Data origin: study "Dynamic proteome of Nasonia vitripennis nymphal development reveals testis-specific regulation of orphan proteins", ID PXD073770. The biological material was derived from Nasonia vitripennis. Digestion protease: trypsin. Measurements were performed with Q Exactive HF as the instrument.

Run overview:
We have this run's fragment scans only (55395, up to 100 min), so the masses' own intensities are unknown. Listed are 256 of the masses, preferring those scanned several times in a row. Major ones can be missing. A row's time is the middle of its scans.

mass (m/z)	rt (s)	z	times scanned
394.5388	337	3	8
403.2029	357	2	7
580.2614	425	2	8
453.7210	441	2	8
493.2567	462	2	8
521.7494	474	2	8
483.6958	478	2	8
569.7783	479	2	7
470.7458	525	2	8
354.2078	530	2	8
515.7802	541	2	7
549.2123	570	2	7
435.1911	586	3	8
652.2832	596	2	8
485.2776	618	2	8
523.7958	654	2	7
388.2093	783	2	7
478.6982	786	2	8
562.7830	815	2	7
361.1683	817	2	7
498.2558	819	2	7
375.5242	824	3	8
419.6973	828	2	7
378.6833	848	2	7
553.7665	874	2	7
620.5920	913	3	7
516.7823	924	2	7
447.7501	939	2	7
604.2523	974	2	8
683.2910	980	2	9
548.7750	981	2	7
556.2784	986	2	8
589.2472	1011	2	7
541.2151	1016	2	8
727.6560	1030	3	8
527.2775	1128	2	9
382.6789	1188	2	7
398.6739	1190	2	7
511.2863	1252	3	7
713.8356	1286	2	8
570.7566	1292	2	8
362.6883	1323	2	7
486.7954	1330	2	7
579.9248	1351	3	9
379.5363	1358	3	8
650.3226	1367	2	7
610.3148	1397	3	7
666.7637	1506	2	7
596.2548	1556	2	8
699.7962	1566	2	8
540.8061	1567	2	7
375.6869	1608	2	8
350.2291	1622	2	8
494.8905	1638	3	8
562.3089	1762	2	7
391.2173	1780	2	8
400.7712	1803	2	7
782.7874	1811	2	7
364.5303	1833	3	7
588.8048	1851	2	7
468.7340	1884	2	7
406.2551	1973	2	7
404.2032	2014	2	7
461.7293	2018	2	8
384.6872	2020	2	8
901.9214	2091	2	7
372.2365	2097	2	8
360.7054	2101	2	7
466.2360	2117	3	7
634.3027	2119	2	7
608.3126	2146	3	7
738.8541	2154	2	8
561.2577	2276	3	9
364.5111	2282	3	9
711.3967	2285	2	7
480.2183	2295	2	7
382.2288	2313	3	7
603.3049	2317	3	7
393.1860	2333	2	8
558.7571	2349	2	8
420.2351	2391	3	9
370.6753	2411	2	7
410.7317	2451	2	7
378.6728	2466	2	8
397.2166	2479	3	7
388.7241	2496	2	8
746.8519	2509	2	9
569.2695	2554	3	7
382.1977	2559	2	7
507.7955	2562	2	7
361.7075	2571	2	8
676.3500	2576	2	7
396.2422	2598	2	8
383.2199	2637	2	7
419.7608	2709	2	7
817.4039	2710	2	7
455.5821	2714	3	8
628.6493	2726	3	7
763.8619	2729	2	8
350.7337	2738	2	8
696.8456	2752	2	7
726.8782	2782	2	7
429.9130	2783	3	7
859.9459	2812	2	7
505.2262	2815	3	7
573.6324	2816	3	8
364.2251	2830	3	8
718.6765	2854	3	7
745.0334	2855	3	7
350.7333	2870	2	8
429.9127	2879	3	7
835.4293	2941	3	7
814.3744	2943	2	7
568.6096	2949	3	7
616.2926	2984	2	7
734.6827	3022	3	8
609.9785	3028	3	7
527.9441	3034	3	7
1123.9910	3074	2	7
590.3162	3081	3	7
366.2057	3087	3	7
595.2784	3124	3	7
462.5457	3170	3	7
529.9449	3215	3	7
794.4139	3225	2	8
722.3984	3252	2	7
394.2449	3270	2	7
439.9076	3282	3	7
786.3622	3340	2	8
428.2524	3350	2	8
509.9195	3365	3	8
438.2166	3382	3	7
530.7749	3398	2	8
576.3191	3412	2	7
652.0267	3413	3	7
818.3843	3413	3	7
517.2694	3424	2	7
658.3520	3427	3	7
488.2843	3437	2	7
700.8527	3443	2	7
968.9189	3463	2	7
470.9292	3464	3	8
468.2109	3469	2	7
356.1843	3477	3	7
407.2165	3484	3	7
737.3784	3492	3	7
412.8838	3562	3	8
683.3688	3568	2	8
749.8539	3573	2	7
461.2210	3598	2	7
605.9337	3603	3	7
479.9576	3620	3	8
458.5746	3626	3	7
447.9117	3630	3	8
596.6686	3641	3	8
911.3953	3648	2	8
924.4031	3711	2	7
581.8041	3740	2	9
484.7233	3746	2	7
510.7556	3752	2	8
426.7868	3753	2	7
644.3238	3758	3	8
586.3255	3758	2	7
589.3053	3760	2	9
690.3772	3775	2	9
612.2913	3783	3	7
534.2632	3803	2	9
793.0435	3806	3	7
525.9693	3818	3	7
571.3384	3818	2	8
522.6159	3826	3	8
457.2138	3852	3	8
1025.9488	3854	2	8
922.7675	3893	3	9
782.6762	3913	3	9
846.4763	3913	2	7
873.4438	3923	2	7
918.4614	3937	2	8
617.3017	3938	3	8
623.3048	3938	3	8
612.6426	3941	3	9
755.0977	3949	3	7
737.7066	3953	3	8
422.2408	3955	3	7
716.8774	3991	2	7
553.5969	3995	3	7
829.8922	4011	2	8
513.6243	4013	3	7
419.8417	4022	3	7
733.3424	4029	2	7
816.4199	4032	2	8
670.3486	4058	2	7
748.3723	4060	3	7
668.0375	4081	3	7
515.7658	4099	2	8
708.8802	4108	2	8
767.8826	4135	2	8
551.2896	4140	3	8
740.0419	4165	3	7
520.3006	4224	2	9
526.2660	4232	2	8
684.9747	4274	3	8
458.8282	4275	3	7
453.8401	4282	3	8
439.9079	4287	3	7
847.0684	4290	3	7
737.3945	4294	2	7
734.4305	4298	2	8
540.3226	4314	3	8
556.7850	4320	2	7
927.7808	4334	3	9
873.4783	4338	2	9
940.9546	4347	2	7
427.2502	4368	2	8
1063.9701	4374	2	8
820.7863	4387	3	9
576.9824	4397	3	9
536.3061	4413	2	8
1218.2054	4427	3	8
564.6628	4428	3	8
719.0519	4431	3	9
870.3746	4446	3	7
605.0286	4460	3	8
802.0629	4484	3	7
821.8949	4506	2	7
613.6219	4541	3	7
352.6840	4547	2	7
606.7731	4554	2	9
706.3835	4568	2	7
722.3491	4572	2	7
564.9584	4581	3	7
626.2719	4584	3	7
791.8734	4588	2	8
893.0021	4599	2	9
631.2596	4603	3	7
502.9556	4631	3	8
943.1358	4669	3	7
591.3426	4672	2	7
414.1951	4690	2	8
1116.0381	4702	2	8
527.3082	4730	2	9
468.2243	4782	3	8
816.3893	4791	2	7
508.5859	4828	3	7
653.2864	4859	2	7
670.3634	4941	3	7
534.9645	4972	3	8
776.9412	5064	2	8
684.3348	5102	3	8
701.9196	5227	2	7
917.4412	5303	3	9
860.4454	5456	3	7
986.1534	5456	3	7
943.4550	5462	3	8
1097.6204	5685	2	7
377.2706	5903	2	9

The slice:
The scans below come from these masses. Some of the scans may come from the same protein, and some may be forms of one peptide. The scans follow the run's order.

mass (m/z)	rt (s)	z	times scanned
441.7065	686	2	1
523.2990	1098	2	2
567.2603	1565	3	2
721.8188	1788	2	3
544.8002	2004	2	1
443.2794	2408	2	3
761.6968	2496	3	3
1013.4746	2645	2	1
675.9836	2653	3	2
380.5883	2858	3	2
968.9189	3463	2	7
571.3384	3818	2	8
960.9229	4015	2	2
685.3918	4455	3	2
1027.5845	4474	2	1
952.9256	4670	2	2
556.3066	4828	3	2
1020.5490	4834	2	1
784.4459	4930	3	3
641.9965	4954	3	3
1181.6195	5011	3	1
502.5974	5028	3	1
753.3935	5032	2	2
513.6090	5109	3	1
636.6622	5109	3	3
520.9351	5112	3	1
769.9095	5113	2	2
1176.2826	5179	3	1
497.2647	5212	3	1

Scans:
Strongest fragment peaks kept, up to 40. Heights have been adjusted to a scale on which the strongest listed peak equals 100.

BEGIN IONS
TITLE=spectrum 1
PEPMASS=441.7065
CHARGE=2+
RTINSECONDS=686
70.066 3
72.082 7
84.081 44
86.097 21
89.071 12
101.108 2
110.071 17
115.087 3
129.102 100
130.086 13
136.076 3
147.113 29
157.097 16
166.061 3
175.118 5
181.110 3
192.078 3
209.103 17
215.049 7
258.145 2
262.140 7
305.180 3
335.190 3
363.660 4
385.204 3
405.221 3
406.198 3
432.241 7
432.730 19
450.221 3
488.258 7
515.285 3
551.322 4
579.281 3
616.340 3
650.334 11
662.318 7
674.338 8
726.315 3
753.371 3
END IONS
Labelled peaks: 147.113 (y1 +K) | 262.140 (y2 +D) | 432.241 (y4 +AV) | 579.281 (y5 +M(ox)) | 726.315 (y6 +M(ox)) | 363.660 (y6(2+)) | 157.097 (b2 +GV) | 130.086 (y1-NH3) | 515.285 (y5-CH4SO) | 662.318 (y6-CH4SO) | 129.102 (a2) | 72.082 (imm(V)) | 84.081 (imm(K-NH3)) | 101.108 (imm(K))
Leading candidate: GVM(ox)M(ox)AVDK
Reliability: 0.99
Source protein: Heat shock protein 60 (100114031, A0A7M7G1E7)

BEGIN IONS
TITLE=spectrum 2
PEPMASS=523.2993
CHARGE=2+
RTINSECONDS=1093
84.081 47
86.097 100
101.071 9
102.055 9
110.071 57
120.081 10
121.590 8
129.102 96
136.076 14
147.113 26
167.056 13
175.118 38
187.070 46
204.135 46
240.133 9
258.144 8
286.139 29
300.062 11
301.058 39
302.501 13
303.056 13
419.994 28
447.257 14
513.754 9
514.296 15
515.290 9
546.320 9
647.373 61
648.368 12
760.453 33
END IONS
Labelled peaks: 147.113 (y1 +K) | 204.135 (y2 +G) | 447.257 (y4 +KD) | 546.320 (y5 +V) | 647.373 (y6 +T) | 760.453 (y7 +I) | 187.070 (b2 +EG) | 286.139 (b3 +V) | 129.102 (y1-H2O) | 102.055 (a1) | 258.144 (a3) | 514.296 (prec-H2O(2+)) | 84.081 (imm(K-NH3)) | 86.097 (imm(L/I))
Leading candidate: EGVITVKDGK
Reliability: 0.99
Source protein: Heat shock protein 60 (100114031, A0A7M7G1E7)

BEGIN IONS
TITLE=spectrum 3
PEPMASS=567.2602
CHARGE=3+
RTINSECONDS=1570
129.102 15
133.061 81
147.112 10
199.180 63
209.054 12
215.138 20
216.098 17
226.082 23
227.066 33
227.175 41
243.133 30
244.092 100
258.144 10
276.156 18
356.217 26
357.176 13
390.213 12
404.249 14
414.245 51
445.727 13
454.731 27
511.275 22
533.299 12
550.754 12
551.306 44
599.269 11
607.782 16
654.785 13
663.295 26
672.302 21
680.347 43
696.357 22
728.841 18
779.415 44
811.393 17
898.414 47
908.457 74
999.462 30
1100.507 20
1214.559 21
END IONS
Labelled peaks: 147.112 (y1 +K) | 276.156 (y2 +E) | 404.249 (y3 +K) | 533.299 (y4 +E) | 696.357 (y5 +Y) | 811.393 (y6 +D) | 898.414 (y7 +S) | 999.462 (y8 +T) | 1100.507 (y9 +T) | 550.754 (y9(2+)) | 1214.559 (y10 +N) | 607.782 (y10(2+)) | 672.302 (y11(2+) +E) | 728.841 (y12(2+) +I) | 244.092 (b2 +DQ) | 357.176 (b3 +I) | 129.102 (y1-H2O) | 258.144 (y2-H2O) | 599.269 (y10-NH3(2+)) | 663.295 (y11-H2O(2+)) | 226.082 (b2-H2O) | 227.066 (b2-NH3) | 216.098 (a2) | 215.138 (int(IE-CO)) | 243.133 (int(IE))
Leading candidate: DQIENTTSDYEKEK
Reliability: 0.99
Source protein: Heat shock protein 60 (100114031, A0A7M7G1E7)
Further peaks fit a co-eluting peptide: LLEVEHPAAR/2 at m/z 567.82, with 227.175 (b2) | 356.217 (b3) | 414.245 (y4) | 551.306 (y5) | 680.347 (y6) | 779.415 (y7) | 908.457 (y8)

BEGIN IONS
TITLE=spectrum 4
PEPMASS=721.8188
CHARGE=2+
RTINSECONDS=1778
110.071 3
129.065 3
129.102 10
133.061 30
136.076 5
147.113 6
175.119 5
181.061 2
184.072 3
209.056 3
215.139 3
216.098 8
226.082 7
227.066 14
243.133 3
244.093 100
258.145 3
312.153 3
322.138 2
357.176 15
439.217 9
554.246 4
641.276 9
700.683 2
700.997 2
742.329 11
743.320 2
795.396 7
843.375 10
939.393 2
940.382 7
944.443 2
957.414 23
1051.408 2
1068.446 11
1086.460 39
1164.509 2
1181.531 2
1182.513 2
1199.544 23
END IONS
Relative to scan 3, the neutral mass is about 257.14 Da lighter. Recurring here: that scan's b2, b3 and y1. Shifted by that mass: scan 3's y5 to 439.217 (y3 here), y6 to 554.246 (y4 here), y7 to 641.276 (y5 here), y8 to 742.329 (y6 here), y9 to 843.375 (y7 here).
Labelled peaks: 147.113 (y1 +K) | 439.217 (y3 +YE) | 554.246 (y4 +D) | 641.276 (y5 +S) | 742.329 (y6 +T) | 843.375 (y7 +T) | 957.414 (y8 +N) | 1086.460 (y9 +E) | 1199.544 (y10 +I) | 244.093 (b2 +DQ) | 357.176 (b3 +I) | 129.102 (y1-H2O) | 258.145 (y2-H2O) | 939.393 (y8-H2O) | 940.382 (y8-NH3) | 1068.446 (y9-H2O) | 1181.531 (y10-H2O) | 1182.513 (y10-NH3) | 226.082 (b2-H2O) | 227.066 (b2-NH3) | 216.098 (a2) | 215.139 (int(IE-CO)) | 243.133 (int(IE)) | 136.076 (imm(Y))
Leading candidate: DQIENTTSDYEK
Reliability: 0.99
Source protein: Heat shock protein 60 (100114031, A0A7M7G1E7)

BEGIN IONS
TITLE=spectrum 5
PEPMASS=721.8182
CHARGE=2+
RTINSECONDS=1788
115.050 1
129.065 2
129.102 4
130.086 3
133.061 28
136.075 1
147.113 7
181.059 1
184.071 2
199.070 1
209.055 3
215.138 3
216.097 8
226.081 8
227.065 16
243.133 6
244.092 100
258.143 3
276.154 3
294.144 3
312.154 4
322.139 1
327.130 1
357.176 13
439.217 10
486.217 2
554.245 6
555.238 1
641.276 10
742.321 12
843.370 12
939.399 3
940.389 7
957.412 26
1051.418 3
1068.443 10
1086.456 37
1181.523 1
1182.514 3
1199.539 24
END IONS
Same precursor as scan 4 and at about the same time. Shared peaks include that scan's y3, y4, y5, y6, y7, y8, y9 and y10.
Labelled peaks: 147.113 (y1 +K) | 276.154 (y2 +E) | 439.217 (y3 +Y) | 554.245 (y4 +D) | 641.276 (y5 +S) | 742.321 (y6 +T) | 843.370 (y7 +T) | 957.412 (y8 +N) | 1086.456 (y9 +E) | 1199.539 (y10 +I) | 244.092 (b2 +DQ) | 357.176 (b3 +I) | 486.217 (b4 +E) | 129.102 (y1-H2O) | 130.086 (y1-NH3) | 258.143 (y2-H2O) | 939.399 (y8-H2O) | 940.389 (y8-NH3) | 1068.443 (y9-H2O) | 1181.523 (y10-H2O) | 1182.514 (y10-NH3) | 226.081 (b2-H2O) | 227.065 (b2-NH3) | 216.097 (a2) | 215.138 (int(IE-CO)) | 243.133 (int(IE)) | 136.075 (imm(Y))
Leading candidate: DQIENTTSDYEK
Reliability: 0.99
Source protein: Heat shock protein 60 (100114031, A0A7M7G1E7)

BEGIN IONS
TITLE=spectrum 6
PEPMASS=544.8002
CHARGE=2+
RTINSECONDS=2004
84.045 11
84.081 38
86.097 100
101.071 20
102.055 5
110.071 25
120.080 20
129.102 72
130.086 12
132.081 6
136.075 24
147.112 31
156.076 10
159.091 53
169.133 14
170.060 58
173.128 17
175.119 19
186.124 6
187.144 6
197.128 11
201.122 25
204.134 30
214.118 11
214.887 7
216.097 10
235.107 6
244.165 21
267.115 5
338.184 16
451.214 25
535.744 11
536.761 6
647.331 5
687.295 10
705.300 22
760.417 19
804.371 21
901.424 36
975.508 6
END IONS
Labelled peaks: 147.112 (y1 +K) | 204.134 (y2 +G) | 647.331 (y6) | 760.417 (y7 +L) | 975.508 (y9 +SQ) | 201.122 (b2 +IS) | 129.102 (y1-H2O) | 130.086 (y1-NH3) | 186.124 (y2-H2O) | 173.128 (a2) | 84.045 (imm(E-H2O)) | 84.081 (imm(K-NH3)) | 86.097 (imm(L/I)) | 101.071 (imm(Q)) | 102.055 (imm(E))
Leading candidate: ISQLNESLGK
Reliability: 0.99
Source protein: Uncharacterized protein (100120169, A0A7M7H0R5)

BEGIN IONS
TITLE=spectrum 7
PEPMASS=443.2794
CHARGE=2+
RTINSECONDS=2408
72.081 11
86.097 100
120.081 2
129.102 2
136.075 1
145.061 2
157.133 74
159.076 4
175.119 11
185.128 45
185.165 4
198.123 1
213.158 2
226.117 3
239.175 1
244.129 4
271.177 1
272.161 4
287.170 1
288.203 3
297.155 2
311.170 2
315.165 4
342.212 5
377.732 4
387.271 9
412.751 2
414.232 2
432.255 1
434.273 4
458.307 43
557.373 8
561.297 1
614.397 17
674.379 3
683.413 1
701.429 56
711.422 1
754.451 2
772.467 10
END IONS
Labelled peaks: 175.119 (y1 +R) | 288.203 (y2 +L) | 387.271 (y3 +V) | 458.307 (y4 +A) | 557.373 (y5 +V) | 614.397 (y6 +G) | 701.429 (y7 +S) | 772.467 (y8 +A) | 185.128 (b2 +LA) | 272.161 (b3 +S) | 271.177 (y2-NH3) | 683.413 (y7-H2O) | 342.212 (y7-H2O(2+)) | 754.451 (y8-H2O) | 377.732 (y8-H2O(2+)) | 311.170 (b4-H2O) | 157.133 (a2) | 434.273 (prec-H2O(2+)) | 145.061 (int(SG)) | 159.076 (int(AS)) | 185.165 (int(VL-CO)) | 213.158 (int(VL)) | 226.117 (int(SGV-H2O)) | 244.129 (int(SGV)) | 315.165 (int(ASGV)) | 72.081 (imm(V)) | 86.097 (imm(L/I))
Leading candidate: LASGVAVLR
Reliability: 0.99
Source protein: Heat shock protein 60 (100114031, A0A7M7G1E7)

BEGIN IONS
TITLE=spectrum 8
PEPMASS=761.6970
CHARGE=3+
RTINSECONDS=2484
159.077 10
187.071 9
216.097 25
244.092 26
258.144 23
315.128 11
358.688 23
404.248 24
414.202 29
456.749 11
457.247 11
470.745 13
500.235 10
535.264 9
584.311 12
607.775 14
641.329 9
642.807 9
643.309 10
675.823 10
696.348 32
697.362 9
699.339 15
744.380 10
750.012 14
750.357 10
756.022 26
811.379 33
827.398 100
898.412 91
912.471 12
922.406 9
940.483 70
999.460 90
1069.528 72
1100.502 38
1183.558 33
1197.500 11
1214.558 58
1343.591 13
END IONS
Against scan 3, the neutral mass is about 583.31 Da heavier. The peaks in common include scan 3's y3, y5, y6, y7, y8, y9, y10 and y10(2+). Moved by the same mass: scan 3's b2 to 827.398 (b7 here), b3 to 940.483 (b8 here).
Labelled peaks: 404.248 (y3 +KEK) | 696.348 (y5 +YE) | 811.379 (y6 +D) | 898.412 (y7 +S) | 999.460 (y8 +T) | 500.235 (y8(2+)) | 1100.502 (y9 +T) | 1214.558 (y10 +N) | 607.775 (y10(2+)) | 1343.591 (y11 +E) | 187.071 (b2 +AD) | 315.128 (b3 +Q) | 584.311 (b5 +LR) | 699.339 (b6 +D) | 827.398 (b7 +Q) | 414.202 (b7(2+)) | 940.483 (b8 +I) | 470.745 (b8(2+)) | 1069.528 (b9 +E) | 535.264 (b9(2+)) | 1183.558 (b10 +N) | 642.807 (b11(2+) +T) | 258.144 (y2-H2O) | 159.077 (a2) | 756.022 (prec-NH3(3+)) | 216.097 (int(NT)) | 244.092 (int(DQ)) | 643.309 (b11(2+) isotope)
Leading candidate: ADQLRDQIENTTSDYEKEK
Reliability: 0.99
Source protein: Heat shock protein 60 (100114031, A0A7M7G1E7)

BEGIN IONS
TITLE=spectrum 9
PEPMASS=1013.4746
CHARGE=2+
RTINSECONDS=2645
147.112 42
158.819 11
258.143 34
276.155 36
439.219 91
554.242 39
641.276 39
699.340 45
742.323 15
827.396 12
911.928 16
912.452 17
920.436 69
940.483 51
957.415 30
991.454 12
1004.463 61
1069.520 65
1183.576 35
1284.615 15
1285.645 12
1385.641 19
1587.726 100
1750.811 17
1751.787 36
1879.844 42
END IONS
Against scan 8, the neutral mass is about 257.13 Da lighter. Shared peaks include scan 8's b6, b7, b8, b9 and b10. Shifted by that mass: scan 8's y3 to 147.112 (y1 here), y5 to 439.219 (y3 here), y6 to 554.242 (y4 here), y7 to 641.276 (y5 here), y8 to 742.323 (y6 here).
Labelled peaks: 147.112 (y1 +K) | 276.155 (y2 +E) | 439.219 (y3 +Y) | 554.242 (y4 +D) | 641.276 (y5 +S) | 742.323 (y6 +T) | 957.415 (y8 +NT) | 920.436 (y15(2+)) | 699.340 (b6) | 827.396 (b7 +Q) | 940.483 (b8 +I) | 1069.520 (b9 +E) | 1183.576 (b10 +N) | 1284.615 (b11 +T) | 1385.641 (b12 +T) | 1587.726 (b14 +SD) | 1750.811 (b15 +Y) | 1879.844 (b16 +E) | 258.143 (y2-H2O) | 911.928 (y15-NH3(2+)) | 1004.463 (prec-H2O(2+))
Leading candidate: ADQLRDQIENTTSDYEK
Reliability: 0.99
Source protein: Heat shock protein 60 (100114031, A0A7M7G1E7)

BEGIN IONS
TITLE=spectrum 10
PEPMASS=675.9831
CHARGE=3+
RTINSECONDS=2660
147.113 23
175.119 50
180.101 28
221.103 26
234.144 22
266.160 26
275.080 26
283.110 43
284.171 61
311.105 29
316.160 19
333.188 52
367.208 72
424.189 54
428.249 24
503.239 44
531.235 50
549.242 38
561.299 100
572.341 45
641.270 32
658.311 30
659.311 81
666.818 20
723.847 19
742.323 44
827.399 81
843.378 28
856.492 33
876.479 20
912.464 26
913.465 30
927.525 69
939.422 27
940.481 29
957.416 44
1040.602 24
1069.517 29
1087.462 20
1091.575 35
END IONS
Same neutral mass as scan 9, at another charge and at about the same time. Shared peaks include scan 9's b7, b8, b9, y1, y5, y6 and y8.
Labelled peaks: 147.113 (y1 +K) | 641.270 (y5) | 742.323 (y6 +T) | 843.378 (y7 +T) | 957.416 (y8 +N) | 827.399 (b7) | 940.481 (b8 +I) | 1069.517 (b9 +E)
Leading candidate: ADQLRDQIENTTSDYEK
Reliability: 0.90
Source protein: Heat shock protein 60 (100114031, A0A7M7G1E7)

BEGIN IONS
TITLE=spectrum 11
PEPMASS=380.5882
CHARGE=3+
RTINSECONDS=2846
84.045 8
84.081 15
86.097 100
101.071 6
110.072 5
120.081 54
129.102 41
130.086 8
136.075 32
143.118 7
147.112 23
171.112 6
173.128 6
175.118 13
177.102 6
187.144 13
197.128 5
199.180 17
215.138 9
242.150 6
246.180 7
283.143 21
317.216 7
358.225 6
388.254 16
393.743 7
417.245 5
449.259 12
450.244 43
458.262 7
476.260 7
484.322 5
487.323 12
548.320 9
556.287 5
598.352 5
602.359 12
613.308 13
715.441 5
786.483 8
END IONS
Labelled peaks: 147.112 (y1 +K) | 246.180 (y2 +V) | 317.216 (y3 +A) | 388.254 (y4 +A) | 487.323 (y5 +V) | 129.102 (y1-H2O) | 130.086 (y1-NH3) | 598.352 (y6-NH3) | 242.150 (int(VAA)) | 84.045 (imm(Q-NH3)) | 84.081 (imm(K-NH3)) | 86.097 (imm(L/I)) | 101.071 (imm(Q))
Leading candidate: LKIGLQVAAVK
Reliability: 0.99
Source protein: Heat shock protein 60 (100114031, A0A7M7G1E7)
Further peaks fit a co-eluting peptide: LIEALGKLER/3 at m/z 381.24, with 175.118 (y1) | 417.245 (y3) | 602.359 (y5) | 715.441 (y6) | 786.483 (y7)

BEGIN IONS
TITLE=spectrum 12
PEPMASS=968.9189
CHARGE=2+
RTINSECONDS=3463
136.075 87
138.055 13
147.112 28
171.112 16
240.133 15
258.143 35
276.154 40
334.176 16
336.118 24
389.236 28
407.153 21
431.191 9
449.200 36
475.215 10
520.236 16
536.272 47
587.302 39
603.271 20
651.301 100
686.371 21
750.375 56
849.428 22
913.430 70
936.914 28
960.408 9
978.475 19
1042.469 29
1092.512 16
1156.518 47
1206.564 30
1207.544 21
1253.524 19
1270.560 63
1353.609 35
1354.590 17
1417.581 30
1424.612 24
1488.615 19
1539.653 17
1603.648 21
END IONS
Labelled peaks: 147.112 (y1 +K) | 276.154 (y2 +E) | 389.236 (y3 +I) | 536.272 (y4 +M(ox)) | 651.301 (y5 +D) | 750.375 (y6 +V) | 913.430 (y7 +Y) | 1042.469 (y8 +E) | 1156.518 (y9 +N) | 1270.560 (y10 +N) | 1417.581 (y11 +M(ox)) | 1488.615 (y12 +A) | 1603.648 (y13 +D) | 171.112 (b2 +LG) | 334.176 (b3 +Y) | 449.200 (b4 +D) | 520.236 (b5 +A) | 258.143 (y2-H2O) | 587.302 (y5-CH4SO) | 686.371 (y6-CH4SO) | 849.428 (y7-CH4SO) | 978.475 (y8-CH4SO) | 1092.512 (y9-CH4SO) | 1206.564 (y10-CH4SO) | 1253.524 (y10-NH3) | 1539.653 (y13-CH4SO) | 431.191 (b4-H2O) | 603.271 (b6-CH4SO) | 936.914 (prec-CH4SO(2+)) | 960.408 (prec-NH3(2+)) | 336.118 (int(GYD)) | 407.153 (int(NEY)) | 136.075 (imm(Y))
Leading candidate: LGYDAM(ox)NNEYVDM(ox)IEK
Reliability: 0.99
Source protein: Heat shock protein 60 (100114031, A0A7M7G1E7)

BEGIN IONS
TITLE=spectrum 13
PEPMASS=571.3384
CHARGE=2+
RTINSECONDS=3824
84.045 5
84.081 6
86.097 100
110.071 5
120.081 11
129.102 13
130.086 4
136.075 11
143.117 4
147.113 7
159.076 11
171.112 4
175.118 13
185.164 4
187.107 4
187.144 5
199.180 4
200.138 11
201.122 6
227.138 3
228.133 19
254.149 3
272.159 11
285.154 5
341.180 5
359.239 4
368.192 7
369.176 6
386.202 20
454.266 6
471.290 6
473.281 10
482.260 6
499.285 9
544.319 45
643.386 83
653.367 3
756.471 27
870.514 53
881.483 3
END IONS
Labelled peaks: 175.118 (y1 +R) | 359.239 (y3 +AL) | 473.281 (y4 +N) | 544.319 (y5 +A) | 643.386 (y6 +V) | 756.471 (y7 +I) | 870.514 (y8 +N) | 159.076 (b2 +TG) | 272.159 (b3 +I) | 386.202 (b4 +N) | 499.285 (b5 +I) | 254.149 (b3-H2O) | 368.192 (b4-H2O) | 369.176 (b4-NH3) | 482.260 (b5-NH3) | 471.290 (a5) | 143.117 (int(GI-CO)) | 171.112 (int(GI)) | 200.138 (int(IN-CO)) | 228.133 (int(IN)) | 285.154 (int(GIN)) | 86.097 (imm(L/I))
Leading candidate: TGINIVANALR
Reliability: 0.99
Source protein: Heat shock protein 60 (100114031, A0A7M7G1E7)

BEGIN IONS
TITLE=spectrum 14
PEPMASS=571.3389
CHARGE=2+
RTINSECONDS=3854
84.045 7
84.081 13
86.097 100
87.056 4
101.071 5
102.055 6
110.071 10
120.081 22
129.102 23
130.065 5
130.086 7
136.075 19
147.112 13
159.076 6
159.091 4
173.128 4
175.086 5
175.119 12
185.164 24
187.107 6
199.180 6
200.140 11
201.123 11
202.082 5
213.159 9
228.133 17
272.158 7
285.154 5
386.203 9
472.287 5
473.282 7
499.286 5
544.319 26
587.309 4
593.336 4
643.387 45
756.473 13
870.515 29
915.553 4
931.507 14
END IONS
The same precursor as scan 13. The peaks in common include scan 13's b4, b5, y1, y4, y5, y6, y7 and y8.
Labelled peaks: 175.119 (y1 +R) | 473.282 (y4 +NAL) | 544.319 (y5 +A) | 643.387 (y6 +V) | 756.473 (y7 +I) | 870.515 (y8 +N) | 159.076 (b2 +TG) | 272.158 (b3 +I) | 386.203 (b4 +N) | 499.286 (b5 +I) | 185.164 (int(IV-CO)) | 200.140 (int(IN-CO)) | 213.159 (int(IV)) | 228.133 (int(IN)) | 285.154 (int(GIN)) | 86.097 (imm(L/I)) | 87.056 (imm(N))
Leading candidate: TGINIVANALR
Reliability: 0.99
Source protein: Heat shock protein 60 (100114031, A0A7M7G1E7)

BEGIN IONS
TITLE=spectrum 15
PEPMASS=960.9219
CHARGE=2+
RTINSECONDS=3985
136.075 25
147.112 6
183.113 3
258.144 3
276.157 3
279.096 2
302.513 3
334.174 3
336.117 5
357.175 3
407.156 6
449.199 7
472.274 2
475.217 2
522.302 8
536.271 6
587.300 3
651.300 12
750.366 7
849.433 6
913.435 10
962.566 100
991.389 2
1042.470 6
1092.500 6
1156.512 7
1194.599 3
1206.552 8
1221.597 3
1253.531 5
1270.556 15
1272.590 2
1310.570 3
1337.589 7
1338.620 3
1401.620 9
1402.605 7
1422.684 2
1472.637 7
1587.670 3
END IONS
Against scan 12, the neutral mass is about 15.99 Da lighter. The peaks in common include that scan's y1, y2, y4, y5, y6, y7, y8 and y9. Moved by the same mass: that scan's y12 to 1472.637, y13 to 1587.670.
Labelled peaks: 147.112 (y1 +K) | 276.157 (y2 +E) | 536.271 (y4 +M(ox)I) | 651.300 (y5 +D) | 750.366 (y6 +V) | 913.435 (y7 +Y) | 1042.470 (y8 +E) | 1156.512 (y9 +N) | 1401.620 (y11 +MN) | 1472.637 (y12 +A) | 1587.670 (y13 +D) | 334.174 (b3 +LGY) | 449.199 (b4 +D) | 1270.556 (b11) | 258.144 (y2-H2O) | 472.274 (y4-CH4SO) | 587.300 (y5-CH4SO) | 849.433 (y7-CH4SO) | 991.389 (b9-NH3) | 1253.531 (b11-NH3) | 279.096 (int(YD)) | 336.117 (int(GYD)) | 407.156 (int(NEY)) | 475.217 (int(VDM(ox)I)) | 136.075 (imm(Y))
Leading candidate: LGYDAMNNEYVDM(ox)IEK
Reliability: 0.99
Source protein: Heat shock protein 60 (100114031, A0A7M7G1E7)

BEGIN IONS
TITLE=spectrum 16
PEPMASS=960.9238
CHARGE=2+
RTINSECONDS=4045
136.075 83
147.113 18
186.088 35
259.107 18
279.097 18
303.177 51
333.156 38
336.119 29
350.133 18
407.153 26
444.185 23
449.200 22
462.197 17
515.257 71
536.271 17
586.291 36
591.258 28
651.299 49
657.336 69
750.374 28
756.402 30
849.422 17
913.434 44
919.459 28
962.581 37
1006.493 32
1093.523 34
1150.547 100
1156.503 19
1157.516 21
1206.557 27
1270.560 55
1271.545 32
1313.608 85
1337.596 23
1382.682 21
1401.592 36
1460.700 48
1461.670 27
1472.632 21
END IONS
The same precursor as scan 15. The peaks in common include that scan's y1, y4, y5, y6, y7, y9, y11 and y12.
Labelled peaks: 147.113 (y1 +K) | 536.271 (y4 +M(ox)IE) | 651.299 (y5 +D) | 750.374 (y6 +V) | 913.434 (y7 +Y) | 1156.503 (y9 +NE) | 1270.560 (y10 +N) | 1401.592 (y11 +M) | 1472.632 (y12 +A) | 449.200 (b4) | 1206.557 (y10-CH4SO) | 1337.596 (y11-CH4SO) | 336.119 (int(GYD)) | 350.133 (int(YDA)) | 407.153 (int(NEY)) | 136.075 (imm(Y)) | 1157.516 (y9 isotope)
Leading candidate: LGYDAMNNEYVDM(ox)IEK
Reliability: 0.99
Source protein: Heat shock protein 60 (100114031, A0A7M7G1E7)
Further peaks fit a co-eluting peptide: EFGQFYGSSYVAAPDGAR/2 at m/z 961.44, with 303.177 (y3) | 462.197 (b4) | 515.257 (y5) | 586.291 (y6) | 919.459 (y9) | 1006.493 (y10) | 1093.523 (y11) | 1150.547 (y12) | 1313.608 (y13)

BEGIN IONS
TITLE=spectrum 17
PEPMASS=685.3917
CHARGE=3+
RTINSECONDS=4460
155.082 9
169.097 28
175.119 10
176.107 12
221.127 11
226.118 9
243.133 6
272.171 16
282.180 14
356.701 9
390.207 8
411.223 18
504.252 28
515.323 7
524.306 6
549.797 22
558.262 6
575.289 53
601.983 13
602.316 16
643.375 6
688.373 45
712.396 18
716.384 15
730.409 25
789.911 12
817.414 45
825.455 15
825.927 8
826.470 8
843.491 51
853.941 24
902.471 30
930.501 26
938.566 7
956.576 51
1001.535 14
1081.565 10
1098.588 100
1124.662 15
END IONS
Labelled peaks: 175.119 (y1 +R) | 390.207 (y3 +SQ) | 504.252 (y4 +N) | 575.289 (y5 +A) | 688.373 (y6 +L) | 817.414 (y7 +E) | 930.501 (y8 +L) | 1001.535 (y9 +A) | 1098.588 (y10 +P) | 549.797 (y10(2+)) | 515.323 (b5) | 643.375 (b6 +Q) | 730.409 (b7 +S) | 843.491 (b8 +I) | 956.576 (b9 +I) | 1124.662 (b11 +PA) | 558.262 (y5-NH3) | 1081.565 (y10-NH3) | 712.396 (b7-H2O) | 356.701 (b7-H2O(2+)) | 826.470 (b8-NH3) | 938.566 (b9-H2O) | 169.097 (int(PA)) | 243.133 (int(LE)) | 282.180 (int(IPA)) | 411.223 (int(PALE)) | 524.306 (int(PALEL))
Leading candidate: KISSVQSIIPALELANSQR
Reliability: 0.99
Source protein: Heat shock protein 60 (100114031, A0A7M7G1E7)

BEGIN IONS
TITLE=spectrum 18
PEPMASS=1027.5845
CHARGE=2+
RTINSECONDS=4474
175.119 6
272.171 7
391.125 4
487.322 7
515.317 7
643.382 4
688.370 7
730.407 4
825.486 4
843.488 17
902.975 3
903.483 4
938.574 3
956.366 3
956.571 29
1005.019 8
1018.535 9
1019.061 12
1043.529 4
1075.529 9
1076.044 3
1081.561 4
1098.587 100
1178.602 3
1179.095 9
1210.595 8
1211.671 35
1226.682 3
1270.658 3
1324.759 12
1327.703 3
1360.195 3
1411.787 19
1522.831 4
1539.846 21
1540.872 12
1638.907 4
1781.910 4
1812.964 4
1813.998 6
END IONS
Same neutral mass as scan 17, in a different charge state and at about the same time. The peaks in common include that scan's b5, b6, b7, b8, b9, y1, y6 and y10.
Labelled peaks: 175.119 (y1 +R) | 688.370 (y6) | 1098.587 (y10) | 1211.671 (y11 +I) | 1324.759 (y12 +I) | 1411.787 (y13 +S) | 1539.846 (y14 +Q) | 1638.907 (y15 +V) | 1812.964 (y17 +SS) | 515.317 (b5) | 643.382 (b6 +Q) | 730.407 (b7 +S) | 843.488 (b8 +I) | 956.571 (b9 +I) | 1081.561 (y10-NH3) | 1522.831 (y14-NH3) | 825.486 (b8-H2O) | 938.574 (b9-H2O) | 487.322 (a5) | 1019.061 (prec-NH3(2+))
Leading candidate: KISSVQSIIPALELANSQR
Reliability: 0.99
Source protein: Heat shock protein 60 (100114031, A0A7M7G1E7)

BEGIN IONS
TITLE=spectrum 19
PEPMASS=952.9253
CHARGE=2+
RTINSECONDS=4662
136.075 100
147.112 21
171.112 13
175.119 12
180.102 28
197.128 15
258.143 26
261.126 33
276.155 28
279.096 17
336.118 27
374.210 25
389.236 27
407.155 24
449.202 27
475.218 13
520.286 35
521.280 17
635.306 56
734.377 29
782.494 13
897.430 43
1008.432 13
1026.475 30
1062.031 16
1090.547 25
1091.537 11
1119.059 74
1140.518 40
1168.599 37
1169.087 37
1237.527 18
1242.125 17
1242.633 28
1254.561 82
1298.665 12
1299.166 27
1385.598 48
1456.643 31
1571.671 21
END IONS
Against scan 15, this peptide measures about 15.99 Da lighter. Recurring here: that scan's b4, y1 and y2. Shifted by that mass: scan 15's y4 to 520.286, y5 to 635.306, y6 to 734.377, y7 to 897.430, y8 to 1026.475.
Labelled peaks: 147.112 (y1 +K) | 276.155 (y2 +E) | 389.236 (y3 +I) | 520.286 (y4 +M) | 635.306 (y5 +D) | 734.377 (y6 +V) | 897.430 (y7 +Y) | 1026.475 (y8 +E) | 1140.518 (y9 +N) | 1254.561 (y10 +N) | 1385.598 (y11 +M) | 1456.643 (y12 +A) | 1571.671 (y13 +D) | 171.112 (b2 +LG) | 449.202 (b4 +YD) | 258.143 (y2-H2O) | 1237.527 (y10-NH3) | 279.096 (int(YD)) | 336.118 (int(GYD)) | 407.155 (int(NEY)) | 136.075 (imm(Y))
Leading candidate: LGYDAMNNEYVDMIEK
Reliability: 0.99
Source protein: Heat shock protein 60 (100114031, A0A7M7G1E7)

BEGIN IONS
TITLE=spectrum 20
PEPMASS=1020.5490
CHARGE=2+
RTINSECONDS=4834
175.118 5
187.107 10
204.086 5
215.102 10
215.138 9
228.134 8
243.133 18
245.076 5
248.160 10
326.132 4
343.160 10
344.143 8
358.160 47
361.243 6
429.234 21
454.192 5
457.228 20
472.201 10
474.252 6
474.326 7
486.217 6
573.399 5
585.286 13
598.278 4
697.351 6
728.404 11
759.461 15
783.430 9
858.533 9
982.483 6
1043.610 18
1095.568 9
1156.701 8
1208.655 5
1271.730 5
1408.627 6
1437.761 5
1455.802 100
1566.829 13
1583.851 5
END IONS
Labelled peaks: 248.160 (y2 +TK) | 361.243 (y3 +I) | 474.326 (y4 +L) | 573.399 (y5 +V) | 759.461 (y7 +GE) | 858.533 (y8 +V) | 1043.610 (y10 +GQ) | 1156.701 (y11 +L) | 1271.730 (y12 +D) | 1455.802 (y14 +PS) | 728.404 (y14(2+)) | 1583.851 (y15 +Q) | 243.133 (b2 +IE) | 358.160 (b3 +D) | 457.228 (b4 +V) | 585.286 (b5 +Q) | 1566.829 (y15-NH3) | 783.430 (y15-H2O(2+)) | 215.138 (a2) | 429.234 (a4) | 187.107 (int(DV-CO)) | 215.102 (int(DV)) | 228.134 (int(VQ)) | 245.076 (int(ED)) | 326.132 (int(EDV-H2O)) | 343.160 (int(DVQ)) | 344.143 (int(EDV)) | 472.201 (int(EDVQ)) | 598.278 (int(PSDLGQ))
Leading candidate: IEDVQPSDLGQVGEVLITK
Reliability: 0.99
Source protein: Heat shock protein 60 (100114031, A0A7M7G1E7)

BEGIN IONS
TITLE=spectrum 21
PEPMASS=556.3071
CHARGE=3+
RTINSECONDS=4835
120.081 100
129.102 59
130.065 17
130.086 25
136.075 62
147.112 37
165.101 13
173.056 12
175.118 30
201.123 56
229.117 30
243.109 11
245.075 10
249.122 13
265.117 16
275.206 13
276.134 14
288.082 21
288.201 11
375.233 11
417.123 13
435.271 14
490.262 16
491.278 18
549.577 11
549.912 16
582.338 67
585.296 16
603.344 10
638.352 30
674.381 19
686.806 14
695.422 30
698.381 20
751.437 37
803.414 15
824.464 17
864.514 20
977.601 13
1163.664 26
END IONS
Labelled peaks: 147.112 (y1 +K) | 275.206 (y2 +K) | 491.278 (y4 +SE) | 638.352 (y5 +F) | 751.437 (y6 +L) | 864.514 (y7 +I) | 977.601 (y8 +L) | 1163.664 (y10 +DA) | 582.338 (y10(2+)) | 229.117 (b2 +VE) | 129.102 (y1-H2O) | 130.086 (y1-NH3) | 201.123 (a2) | 276.134 (int(FQ)) | 120.081 (imm(F))
Leading candidate: VEFQDALILFSEKK
Reliability: 0.99
Source protein: Heat shock protein 60 (100114031, A0A7M7G1E7)

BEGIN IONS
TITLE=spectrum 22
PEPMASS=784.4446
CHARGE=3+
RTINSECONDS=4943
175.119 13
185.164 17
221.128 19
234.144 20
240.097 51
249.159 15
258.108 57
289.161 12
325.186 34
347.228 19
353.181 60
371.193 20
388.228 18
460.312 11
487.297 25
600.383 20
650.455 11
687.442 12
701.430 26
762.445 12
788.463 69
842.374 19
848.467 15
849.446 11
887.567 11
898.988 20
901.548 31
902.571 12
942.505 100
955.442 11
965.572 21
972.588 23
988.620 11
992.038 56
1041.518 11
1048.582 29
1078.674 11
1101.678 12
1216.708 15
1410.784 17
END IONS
Labelled peaks: 175.119 (y1 +R) | 289.161 (y2 +N) | 388.228 (y3 +V) | 487.297 (y4 +V) | 600.383 (y5 +L) | 701.430 (y6 +T) | 788.463 (y7 +S) | 901.548 (y8 +L) | 972.588 (y9 +A) | 650.455 (b6) | 965.572 (b9 +AED)
Leading candidate: KPLVIVAEDIDGEALSTLVVNR
Reliability: 0.99
Source protein: Heat shock protein 60 (100114031, A0A7M7G1E7)
Further peaks fit a co-eluting peptide: EQIVSTGDIGHDLTTVNLLLSK/3 at m/z 785.09, with 234.144 (y2) | 258.108 (b2) | 347.228 (y3) | 371.193 (b3) | 460.312 (y4) | 687.442 (y6) | 1216.708 (y11)

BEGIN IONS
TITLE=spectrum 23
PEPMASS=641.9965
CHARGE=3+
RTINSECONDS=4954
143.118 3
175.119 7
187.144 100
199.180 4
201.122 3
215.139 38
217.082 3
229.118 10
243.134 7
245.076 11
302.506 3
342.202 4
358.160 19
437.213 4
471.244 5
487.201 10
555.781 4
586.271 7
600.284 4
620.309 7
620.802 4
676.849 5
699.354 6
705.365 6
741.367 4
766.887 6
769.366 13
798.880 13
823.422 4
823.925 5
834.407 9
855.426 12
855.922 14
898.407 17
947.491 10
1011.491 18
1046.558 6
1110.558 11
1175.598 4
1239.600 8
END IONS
Labelled peaks: 175.119 (y1 +R) | 437.213 (y3 +FD) | 769.366 (y6 +GM(ox)K) | 898.407 (y7 +E) | 1011.491 (y8 +I) | 1110.558 (y9 +V) | 555.781 (y9(2+)) | 1239.600 (y10 +E) | 620.309 (y10(2+)) | 676.849 (y11(2+) +L) | 741.367 (y12(2+) +E) | 798.880 (y13(2+) +D) | 855.426 (y14(2+) +I) | 215.139 (b2 +TL) | 705.365 (y6-CH4SO) | 834.407 (y7-CH4SO) | 947.491 (y8-CH4SO) | 1046.558 (y9-CH4SO) | 1175.598 (y10-CH4SO) | 766.887 (y13-CH4SO(2+)) | 823.422 (y14-CH4SO(2+)) | 187.144 (a2) | 201.122 (int(ID-CO)) | 217.082 (int(DE-CO)) | 229.118 (int(ID)) | 243.134 (int(EL)) | 245.076 (int(DE)) | 342.202 (int(LID)) | 358.160 (int(IDE)) | 471.244 (int(LIDE)) | 487.201 (int(DELE)) | 823.925 (y14-CH4SO(2+) isotope) | 855.922 (y14(2+) isotope)
Leading candidate: TLIDELEVIEGM(ox)KFDR
Reliability: 0.99
Source protein: Heat shock protein 60 (100114031, A0A7M7G1E7)

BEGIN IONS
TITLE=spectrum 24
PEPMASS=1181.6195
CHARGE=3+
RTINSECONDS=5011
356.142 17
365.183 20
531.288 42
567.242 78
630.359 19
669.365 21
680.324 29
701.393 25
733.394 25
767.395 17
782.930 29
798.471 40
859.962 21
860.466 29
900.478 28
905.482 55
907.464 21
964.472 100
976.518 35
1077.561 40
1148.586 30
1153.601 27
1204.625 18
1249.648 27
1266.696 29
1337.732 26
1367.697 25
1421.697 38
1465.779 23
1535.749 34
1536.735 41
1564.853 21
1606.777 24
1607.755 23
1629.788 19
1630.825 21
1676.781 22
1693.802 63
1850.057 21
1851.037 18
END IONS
Labelled peaks: 365.183 (y3 +AM(ox)K) | 567.242 (y5 +SD) | 680.324 (y6 +I) | 907.464 (y8 +NL) | 964.472 (y9 +G) | 1077.561 (y10 +I) | 1148.586 (y11 +A) | 1249.648 (y12 +T) | 1421.697 (y14 +GD) | 1535.749 (y15 +N) | 1606.777 (y16 +A) | 1693.802 (y17 +S) | 798.471 (b8) | 1153.601 (b11 +PEE) | 1266.696 (b12 +I) | 1337.732 (b13 +A) | 669.365 (b13(2+)) | 1465.779 (b14 +Q) | 733.394 (b14(2+)) | 1564.853 (b15 +V) | 782.930 (b15(2+)) | 1850.057 (b18 +ATI) | 900.478 (y9-CH4SO) | 1676.781 (y17-NH3) | 859.962 (b17-H2O(2+)) | 860.466 (b17-NH3(2+)) | 356.142 (int(PEE))
Leading candidate: ALSKPVTTPEEIAQVATISANGDTAIGNLISDAM(ox)K
Reliability: 0.99
Source protein: Heat shock protein 60 (100114031, A0A7M7G1E7)

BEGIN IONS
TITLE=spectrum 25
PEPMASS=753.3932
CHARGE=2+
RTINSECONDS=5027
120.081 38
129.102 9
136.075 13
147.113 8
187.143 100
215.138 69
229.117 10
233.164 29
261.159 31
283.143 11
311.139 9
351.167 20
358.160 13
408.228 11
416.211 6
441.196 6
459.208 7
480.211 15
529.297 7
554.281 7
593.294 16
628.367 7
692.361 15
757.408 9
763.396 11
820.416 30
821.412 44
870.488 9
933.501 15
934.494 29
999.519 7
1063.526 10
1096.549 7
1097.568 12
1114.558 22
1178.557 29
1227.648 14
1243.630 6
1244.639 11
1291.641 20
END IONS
Relative to scan 23, this peptide measures about 418.20 Da lighter. The peaks in common include scan 23's b2. Moved by the same mass: scan 23's y6 to 351.167 (y3 here), y7 to 480.211 (y4 here), y8 to 593.294 (y5 here), y9 to 692.361 (y6 here), y10 to 821.412 (y7 here).
Labelled peaks: 147.113 (y1 +K) | 351.167 (y3 +GM(ox)) | 480.211 (y4 +E) | 593.294 (y5 +I) | 692.361 (y6 +V) | 821.412 (y7 +E) | 934.494 (y8 +L) | 1063.526 (y9 +E) | 1178.557 (y10 +D) | 1291.641 (y11 +I) | 215.138 (b2 +TL) | 129.102 (y1-H2O) | 416.211 (y4-CH4SO) | 529.297 (y5-CH4SO) | 628.367 (y6-CH4SO) | 757.408 (y7-CH4SO) | 870.488 (y8-CH4SO) | 1114.558 (y10-CH4SO) | 1227.648 (y11-CH4SO) | 554.281 (b5-H2O) | 187.143 (a2) | 229.117 (int(ID)) | 358.160 (int(IDE))
Leading candidate: TLIDELEVIEGM(ox)K
Reliability: 0.99
Source protein: Heat shock protein 60 (100114031, A0A7M7G1E7)
Further peaks fit a co-eluting peptide: LFFYLGPYQEVK/2 at m/z 752.40, with 261.159 (b2) | 408.228 (b3) | 763.396 (y6) | 820.416 (y7) | 933.501 (y8) | 1243.630 (y10)

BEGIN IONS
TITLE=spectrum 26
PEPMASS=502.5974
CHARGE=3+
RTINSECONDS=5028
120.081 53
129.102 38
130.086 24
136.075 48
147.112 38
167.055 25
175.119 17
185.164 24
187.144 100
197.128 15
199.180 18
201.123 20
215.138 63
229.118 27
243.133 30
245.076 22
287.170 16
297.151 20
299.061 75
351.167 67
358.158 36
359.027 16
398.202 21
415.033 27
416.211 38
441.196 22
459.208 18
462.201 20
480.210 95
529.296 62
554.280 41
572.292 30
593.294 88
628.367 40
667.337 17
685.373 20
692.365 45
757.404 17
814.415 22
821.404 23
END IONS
The same neutral mass as scan 25, in a different charge state and at about the same time. Recurring here: that scan's b2, y1, y3, y4, y5, y6 and y7.
Labelled peaks: 147.112 (y1 +K) | 351.167 (y3 +GM(ox)) | 480.210 (y4 +E) | 593.294 (y5 +I) | 297.151 (y5(2+)) | 692.365 (y6 +V) | 821.404 (y7 +E) | 215.138 (b2 +TL) | 572.292 (b5 +IDE) | 685.373 (b6 +L) | 814.415 (b7 +E) | 129.102 (y1-H2O) | 130.086 (y1-NH3) | 287.170 (y3-CH4SO) | 416.211 (y4-CH4SO) | 462.201 (y4-H2O) | 529.296 (y5-CH4SO) | 628.367 (y6-CH4SO) | 757.404 (y7-CH4SO) | 197.128 (b2-H2O) | 554.280 (b5-H2O) | 187.144 (a2) | 201.123 (int(ID-CO)) | 229.118 (int(ID)) | 243.133 (int(EL)) | 245.076 (int(DE)) | 358.158 (int(IDE))
Leading candidate: TLIDELEVIEGM(ox)K
Reliability: 0.99
Source protein: Heat shock protein 60 (100114031, A0A7M7G1E7)

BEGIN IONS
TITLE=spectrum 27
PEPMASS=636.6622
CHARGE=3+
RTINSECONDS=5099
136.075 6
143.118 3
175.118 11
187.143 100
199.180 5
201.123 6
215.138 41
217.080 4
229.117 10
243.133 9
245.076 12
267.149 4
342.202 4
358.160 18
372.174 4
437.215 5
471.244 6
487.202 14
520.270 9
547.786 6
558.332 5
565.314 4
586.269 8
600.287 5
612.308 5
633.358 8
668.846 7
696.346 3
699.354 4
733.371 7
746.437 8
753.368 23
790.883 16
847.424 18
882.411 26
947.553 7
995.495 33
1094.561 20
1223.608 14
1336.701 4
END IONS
Relative to scan 23, the neutral mass is about 16.00 Da lighter. The peaks in common include that scan's b2, y1 and y3. Shifted by that mass, divided by the ion's charge: scan 23's y6 to 753.368, y7 to 882.411, y8 to 995.495, y9 to 1094.561, y9(2+) to 547.786.
Labelled peaks: 175.118 (y1 +R) | 437.215 (y3 +FD) | 565.314 (y4 +K) | 696.346 (y5 +M) | 753.368 (y6 +G) | 882.411 (y7 +E) | 995.495 (y8 +I) | 1094.561 (y9 +V) | 547.786 (y9(2+)) | 1223.608 (y10 +E) | 612.308 (y10(2+)) | 1336.701 (y11 +L) | 668.846 (y11(2+)) | 733.371 (y12(2+) +E) | 790.883 (y13(2+) +D) | 847.424 (y14(2+) +I) | 215.138 (b2 +TL) | 187.143 (a2) | 201.123 (int(ID-CO)) | 217.080 (int(DE-CO)) | 229.117 (int(ID)) | 243.133 (int(EL)) | 245.076 (int(DE)) | 342.202 (int(LID)) | 358.160 (int(IDE)) | 372.174 (int(ELE)) | 471.244 (int(LIDE)) | 487.202 (int(DELE))
Leading candidate: TLIDELEVIEGMKFDR
Reliability: 0.99
Source protein: Heat shock protein 60 (100114031, A0A7M7G1E7)

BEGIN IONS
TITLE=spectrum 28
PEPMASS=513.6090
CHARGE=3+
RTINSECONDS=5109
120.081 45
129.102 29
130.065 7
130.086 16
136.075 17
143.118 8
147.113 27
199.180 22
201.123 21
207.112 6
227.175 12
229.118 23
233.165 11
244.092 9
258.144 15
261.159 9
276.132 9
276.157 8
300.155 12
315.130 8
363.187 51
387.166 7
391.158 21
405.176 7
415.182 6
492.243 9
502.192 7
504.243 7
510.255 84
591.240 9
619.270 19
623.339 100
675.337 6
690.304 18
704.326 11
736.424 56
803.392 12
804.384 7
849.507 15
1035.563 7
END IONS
Against scan 21, this peptide measures about 128.09 Da lighter. The peaks in common include scan 21's b2 and y1. Shifted by that mass: scan 21's y4 to 363.187 (y3 here), y5 to 510.255 (y4 here), y6 to 623.339 (y5 here), y7 to 736.424 (y6 here), y8 to 849.507 (y7 here).
Labelled peaks: 147.113 (y1 +K) | 276.157 (y2 +E) | 363.187 (y3 +S) | 510.255 (y4 +F) | 623.339 (y5 +L) | 736.424 (y6 +I) | 849.507 (y7 +L) | 1035.563 (y9 +DA) | 229.118 (b2 +VE) | 504.243 (b4 +FQ) | 619.270 (b5 +D) | 690.304 (b6 +A) | 803.392 (b7 +L) | 129.102 (y1-H2O) | 130.086 (y1-NH3) | 258.144 (y2-H2O) | 492.243 (y4-H2O) | 201.123 (a2) | 199.180 (int(LI-CO)) | 227.175 (int(LI)) | 233.165 (int(LF-CO)) | 244.092 (int(QD)) | 261.159 (int(LF)) | 276.132 (int(FQ)) | 300.155 (int(DAL)) | 315.130 (int(QDA)) | 387.166 (int(EFQ-H2O)) | 391.158 (int(FQD)) | 405.176 (int(EFQ)) | 120.081 (imm(F))
Leading candidate: VEFQDALILFSEK
Reliability: 0.99
Source protein: Heat shock protein 60 (100114031, A0A7M7G1E7)

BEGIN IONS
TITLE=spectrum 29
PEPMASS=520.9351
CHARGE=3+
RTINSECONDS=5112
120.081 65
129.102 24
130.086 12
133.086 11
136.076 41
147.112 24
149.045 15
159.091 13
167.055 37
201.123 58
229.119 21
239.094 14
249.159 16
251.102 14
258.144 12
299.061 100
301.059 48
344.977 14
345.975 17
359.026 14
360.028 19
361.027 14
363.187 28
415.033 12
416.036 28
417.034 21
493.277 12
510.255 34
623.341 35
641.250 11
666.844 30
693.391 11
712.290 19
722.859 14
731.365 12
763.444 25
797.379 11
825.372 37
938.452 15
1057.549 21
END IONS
Against scan 28, the neutral mass is about 21.98 Da heavier. The peaks in common include that scan's b2, y1, y3, y4 and y5. Moved by the same mass: that scan's b5 to 641.250, b6 to 712.290, b7 to 825.372, y9 to 1057.549.
Labelled peaks: 147.112 (y1 +K) | 363.187 (y3 +SE) | 510.255 (y4 +F) | 623.341 (y5 +L) | 1057.549 (y9) | 666.844 (y11(2+) +FQ) | 731.365 (y12(2+) +E) | 229.119 (b2 +VE) | 641.250 (b5 +FQD(na)) | 712.290 (b6 +A) | 825.372 (b7 +L) | 938.452 (b8 +I) | 129.102 (y1-H2O) | 130.086 (y1-NH3) | 258.144 (y2-H2O) | 201.123 (a2) | 797.379 (a7) | 120.081 (imm(F))
Leading candidate: VEFQDALILFSEK, carrying a sodium ion in place of a proton (+21.982 Da) at an undetermined site
Reliability: 0.90
Source protein: Heat shock protein 60 (100114031, A0A7M7G1E7)

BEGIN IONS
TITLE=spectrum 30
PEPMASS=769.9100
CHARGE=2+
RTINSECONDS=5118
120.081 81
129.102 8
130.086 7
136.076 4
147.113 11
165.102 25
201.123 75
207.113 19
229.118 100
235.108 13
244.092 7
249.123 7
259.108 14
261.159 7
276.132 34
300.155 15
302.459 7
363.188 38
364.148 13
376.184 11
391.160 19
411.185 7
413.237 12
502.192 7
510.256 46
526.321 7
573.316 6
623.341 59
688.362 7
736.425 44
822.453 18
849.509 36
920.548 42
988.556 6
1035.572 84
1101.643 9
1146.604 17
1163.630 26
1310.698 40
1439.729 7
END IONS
Same neutral mass as scan 28, at another charge and at about the same time. Recurring here: scan 28's b2, y1, y3, y4, y5, y6, y7 and y9.
Labelled peaks: 147.113 (y1 +K) | 363.188 (y3 +SE) | 510.256 (y4 +F) | 623.341 (y5 +L) | 736.425 (y6 +I) | 849.509 (y7 +L) | 920.548 (y8 +A) | 1035.572 (y9 +D) | 1163.630 (y10 +Q) | 1310.698 (y11 +F) | 229.118 (b2 +VE) | 376.184 (b3 +F) | 129.102 (y1-H2O) | 130.086 (y1-NH3) | 1146.604 (y10-NH3) | 573.316 (y10-H2O(2+)) | 201.123 (a2) | 207.113 (int(FS-CO)) | 235.108 (int(FS)) | 244.092 (int(QD)) | 261.159 (int(LF)) | 276.132 (int(FQ)) | 300.155 (int(DAL)) | 364.148 (int(FSE)) | 391.160 (int(FQD)) | 413.237 (int(DALI)) | 120.081 (imm(F))
Leading candidate: VEFQDALILFSEK
Reliability: 0.99
Source protein: Heat shock protein 60 (100114031, A0A7M7G1E7)

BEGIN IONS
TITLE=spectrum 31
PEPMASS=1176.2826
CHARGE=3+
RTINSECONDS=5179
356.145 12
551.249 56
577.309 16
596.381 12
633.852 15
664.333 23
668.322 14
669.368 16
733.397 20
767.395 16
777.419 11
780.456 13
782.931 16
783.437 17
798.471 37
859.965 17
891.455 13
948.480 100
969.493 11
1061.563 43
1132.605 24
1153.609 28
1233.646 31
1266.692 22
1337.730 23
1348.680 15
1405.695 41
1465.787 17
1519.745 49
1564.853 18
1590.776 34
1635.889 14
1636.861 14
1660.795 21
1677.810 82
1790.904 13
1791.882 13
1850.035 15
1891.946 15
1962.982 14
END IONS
Relative to scan 24, this peptide measures about 16.01 Da lighter. The peaks in common include that scan's b12, b13, b13(2+), b14, b14(2+), b15, b15(2+) and b18. Moved by the same mass: that scan's y8 to 891.455, y9 to 948.480, y10 to 1061.563, y12 to 1233.646, y14 to 1405.695.
Labelled peaks: 551.249 (y5) | 664.333 (y6 +I) | 777.419 (y7 +L) | 891.455 (y8 +N) | 948.480 (y9 +G) | 1061.563 (y10 +I) | 1132.605 (y11 +A) | 1233.646 (y12 +T) | 1348.680 (y13 +D) | 1405.695 (y14 +G) | 1519.745 (y15 +N) | 1590.776 (y16 +A) | 1677.810 (y17 +S) | 1790.904 (y18 +I) | 1891.946 (y19 +T) | 1962.982 (y20 +A) | 596.381 (b6) | 798.471 (b8 +TT) | 1153.609 (b11 +PEE) | 577.309 (b11(2+)) | 1266.692 (b12 +I) | 633.852 (b12(2+)) | 1337.730 (b13 +A) | 669.368 (b13(2+)) | 1465.787 (b14 +Q) | 733.397 (b14(2+)) | 1564.853 (b15 +V) | 782.931 (b15(2+)) | 1635.889 (b16 +A) | 1850.035 (b18 +TI) | 1660.795 (y17-NH3) | 780.456 (b8-H2O) | 859.965 (b17-H2O(2+)) | 356.145 (int(PEE)) | 668.322 (int(PEEIAQ)) | 783.437 (b15(2+) isotope)
Leading candidate: ALSKPVTTPEEIAQVATISANGDTAIGNLISDAMK
Reliability: 0.99
Source protein: Heat shock protein 60 (100114031, A0A7M7G1E7)

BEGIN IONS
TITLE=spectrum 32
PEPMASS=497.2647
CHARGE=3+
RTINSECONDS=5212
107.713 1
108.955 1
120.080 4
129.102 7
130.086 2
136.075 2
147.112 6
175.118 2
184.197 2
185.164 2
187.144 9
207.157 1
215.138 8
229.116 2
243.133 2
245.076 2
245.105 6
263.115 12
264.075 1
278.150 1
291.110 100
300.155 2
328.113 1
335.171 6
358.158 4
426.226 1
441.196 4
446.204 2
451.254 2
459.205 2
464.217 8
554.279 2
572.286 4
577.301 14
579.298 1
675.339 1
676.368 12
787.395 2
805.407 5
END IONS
Relative to scan 26, the neutral mass is about 16.00 Da lighter. The peaks in common include that scan's b2, b5 and y1. Shifted by that mass: that scan's y3 to 335.171, y4 to 464.217, y5 to 577.301, y6 to 676.368, y7 to 805.407.
Labelled peaks: 147.112 (y1 +K) | 278.150 (y2 +M) | 335.171 (y3 +G) | 464.217 (y4 +E) | 577.301 (y5 +I) | 676.368 (y6 +V) | 805.407 (y7 +E) | 215.138 (b2 +TL) | 572.286 (b5 +IDE) | 129.102 (y1-H2O) | 130.086 (y1-NH3) | 446.204 (y4-H2O) | 787.395 (y7-H2O) | 554.279 (b5-H2O) | 187.144 (a2) | 300.155 (int(IEG)) | 358.158 (int(IDE))
Leading candidate: TLIDELEVIEGMK
Reliability: 0.99
Source protein: Heat shock protein 60 (100114031, A0A7M7G1E7)

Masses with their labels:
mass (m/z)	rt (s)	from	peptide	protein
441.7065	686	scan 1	GVM(ox)M(ox)AVDK	Heat shock protein 60 (A0A7M7G1E7)
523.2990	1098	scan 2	EGVITVKDGK	Heat shock protein 60 (A0A7M7G1E7)
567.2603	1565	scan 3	DQIENTTSDYEKEK	Heat shock protein 60 (A0A7M7G1E7)
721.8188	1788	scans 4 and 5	DQIENTTSDYEK	Heat shock protein 60 (A0A7M7G1E7)
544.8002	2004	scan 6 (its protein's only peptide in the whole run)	ISQLNESLGK	Uncharacterized protein (A0A7M7H0R5) (rests on one peptide)
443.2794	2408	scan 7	LASGVAVLR	Heat shock protein 60 (A0A7M7G1E7)
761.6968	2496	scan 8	ADQLRDQIENTTSDYEKEK	Heat shock protein 60 (A0A7M7G1E7)
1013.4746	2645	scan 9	ADQLRDQIENTTSDYEK	Heat shock protein 60 (A0A7M7G1E7)
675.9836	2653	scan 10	ADQLRDQIENTTSDYEK	Heat shock protein 60 (A0A7M7G1E7)
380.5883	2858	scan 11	LKIGLQVAAVK	Heat shock protein 60 (A0A7M7G1E7)
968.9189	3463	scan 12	LGYDAM(ox)NNEYVDM(ox)IEK	Heat shock protein 60 (A0A7M7G1E7)
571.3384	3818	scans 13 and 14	TGINIVANALR	Heat shock protein 60 (A0A7M7G1E7)
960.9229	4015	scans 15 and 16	LGYDAMNNEYVDM(ox)IEK	Heat shock protein 60 (A0A7M7G1E7)
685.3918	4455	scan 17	KISSVQSIIPALELANSQR	Heat shock protein 60 (A0A7M7G1E7)
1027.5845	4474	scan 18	KISSVQSIIPALELANSQR	Heat shock protein 60 (A0A7M7G1E7)
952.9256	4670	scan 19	LGYDAMNNEYVDMIEK	Heat shock protein 60 (A0A7M7G1E7)
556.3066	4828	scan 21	VEFQDALILFSEKK	Heat shock protein 60 (A0A7M7G1E7)
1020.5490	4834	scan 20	IEDVQPSDLGQVGEVLITK	Heat shock protein 60 (A0A7M7G1E7)
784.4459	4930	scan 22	KPLVIVAEDIDGEALSTLVVNR	Heat shock protein 60 (A0A7M7G1E7)
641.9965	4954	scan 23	TLIDELEVIEGM(ox)KFDR	Heat shock protein 60 (A0A7M7G1E7)
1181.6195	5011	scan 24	ALSKPVTTPEEIAQVATISANGDTAIGNLISDAM(ox)K	Heat shock protein 60 (A0A7M7G1E7)
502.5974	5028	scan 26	TLIDELEVIEGM(ox)K	Heat shock protein 60 (A0A7M7G1E7)
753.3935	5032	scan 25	TLIDELEVIEGM(ox)K	Heat shock protein 60 (A0A7M7G1E7)
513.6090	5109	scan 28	VEFQDALILFSEK	Heat shock protein 60 (A0A7M7G1E7)
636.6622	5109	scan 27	TLIDELEVIEGMKFDR	Heat shock protein 60 (A0A7M7G1E7)
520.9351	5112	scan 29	VEFQDALILFSEK with a sodium ion in place of a proton (+21.982 Da) (unlocalised)	Heat shock protein 60 (A0A7M7G1E7)
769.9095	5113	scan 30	VEFQDALILFSEK	Heat shock protein 60 (A0A7M7G1E7)
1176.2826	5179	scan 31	ALSKPVTTPEEIAQVATISANGDTAIGNLISDAMK	Heat shock protein 60 (A0A7M7G1E7)
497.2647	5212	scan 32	TLIDELEVIEGMK	Heat shock protein 60 (A0A7M7G1E7)

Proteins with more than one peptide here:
- Scans 1, 2, 3, 4, 5, 7, 8, 9, 10, 11, 12, 13, 14, 15, 16, 17, 18, 19, 20, 21, 22, 23, 24, 25, 26, 27, 28, 29, 30, 31 and 32: 18 peptides of Heat shock protein 60 (100114031, A0A7M7G1E7). These scans cover residues 140-147, 154-188, 193-218, 234-298, 331-349, 368-386, 394-402, 460-470 and 496-511 of its 572 residues.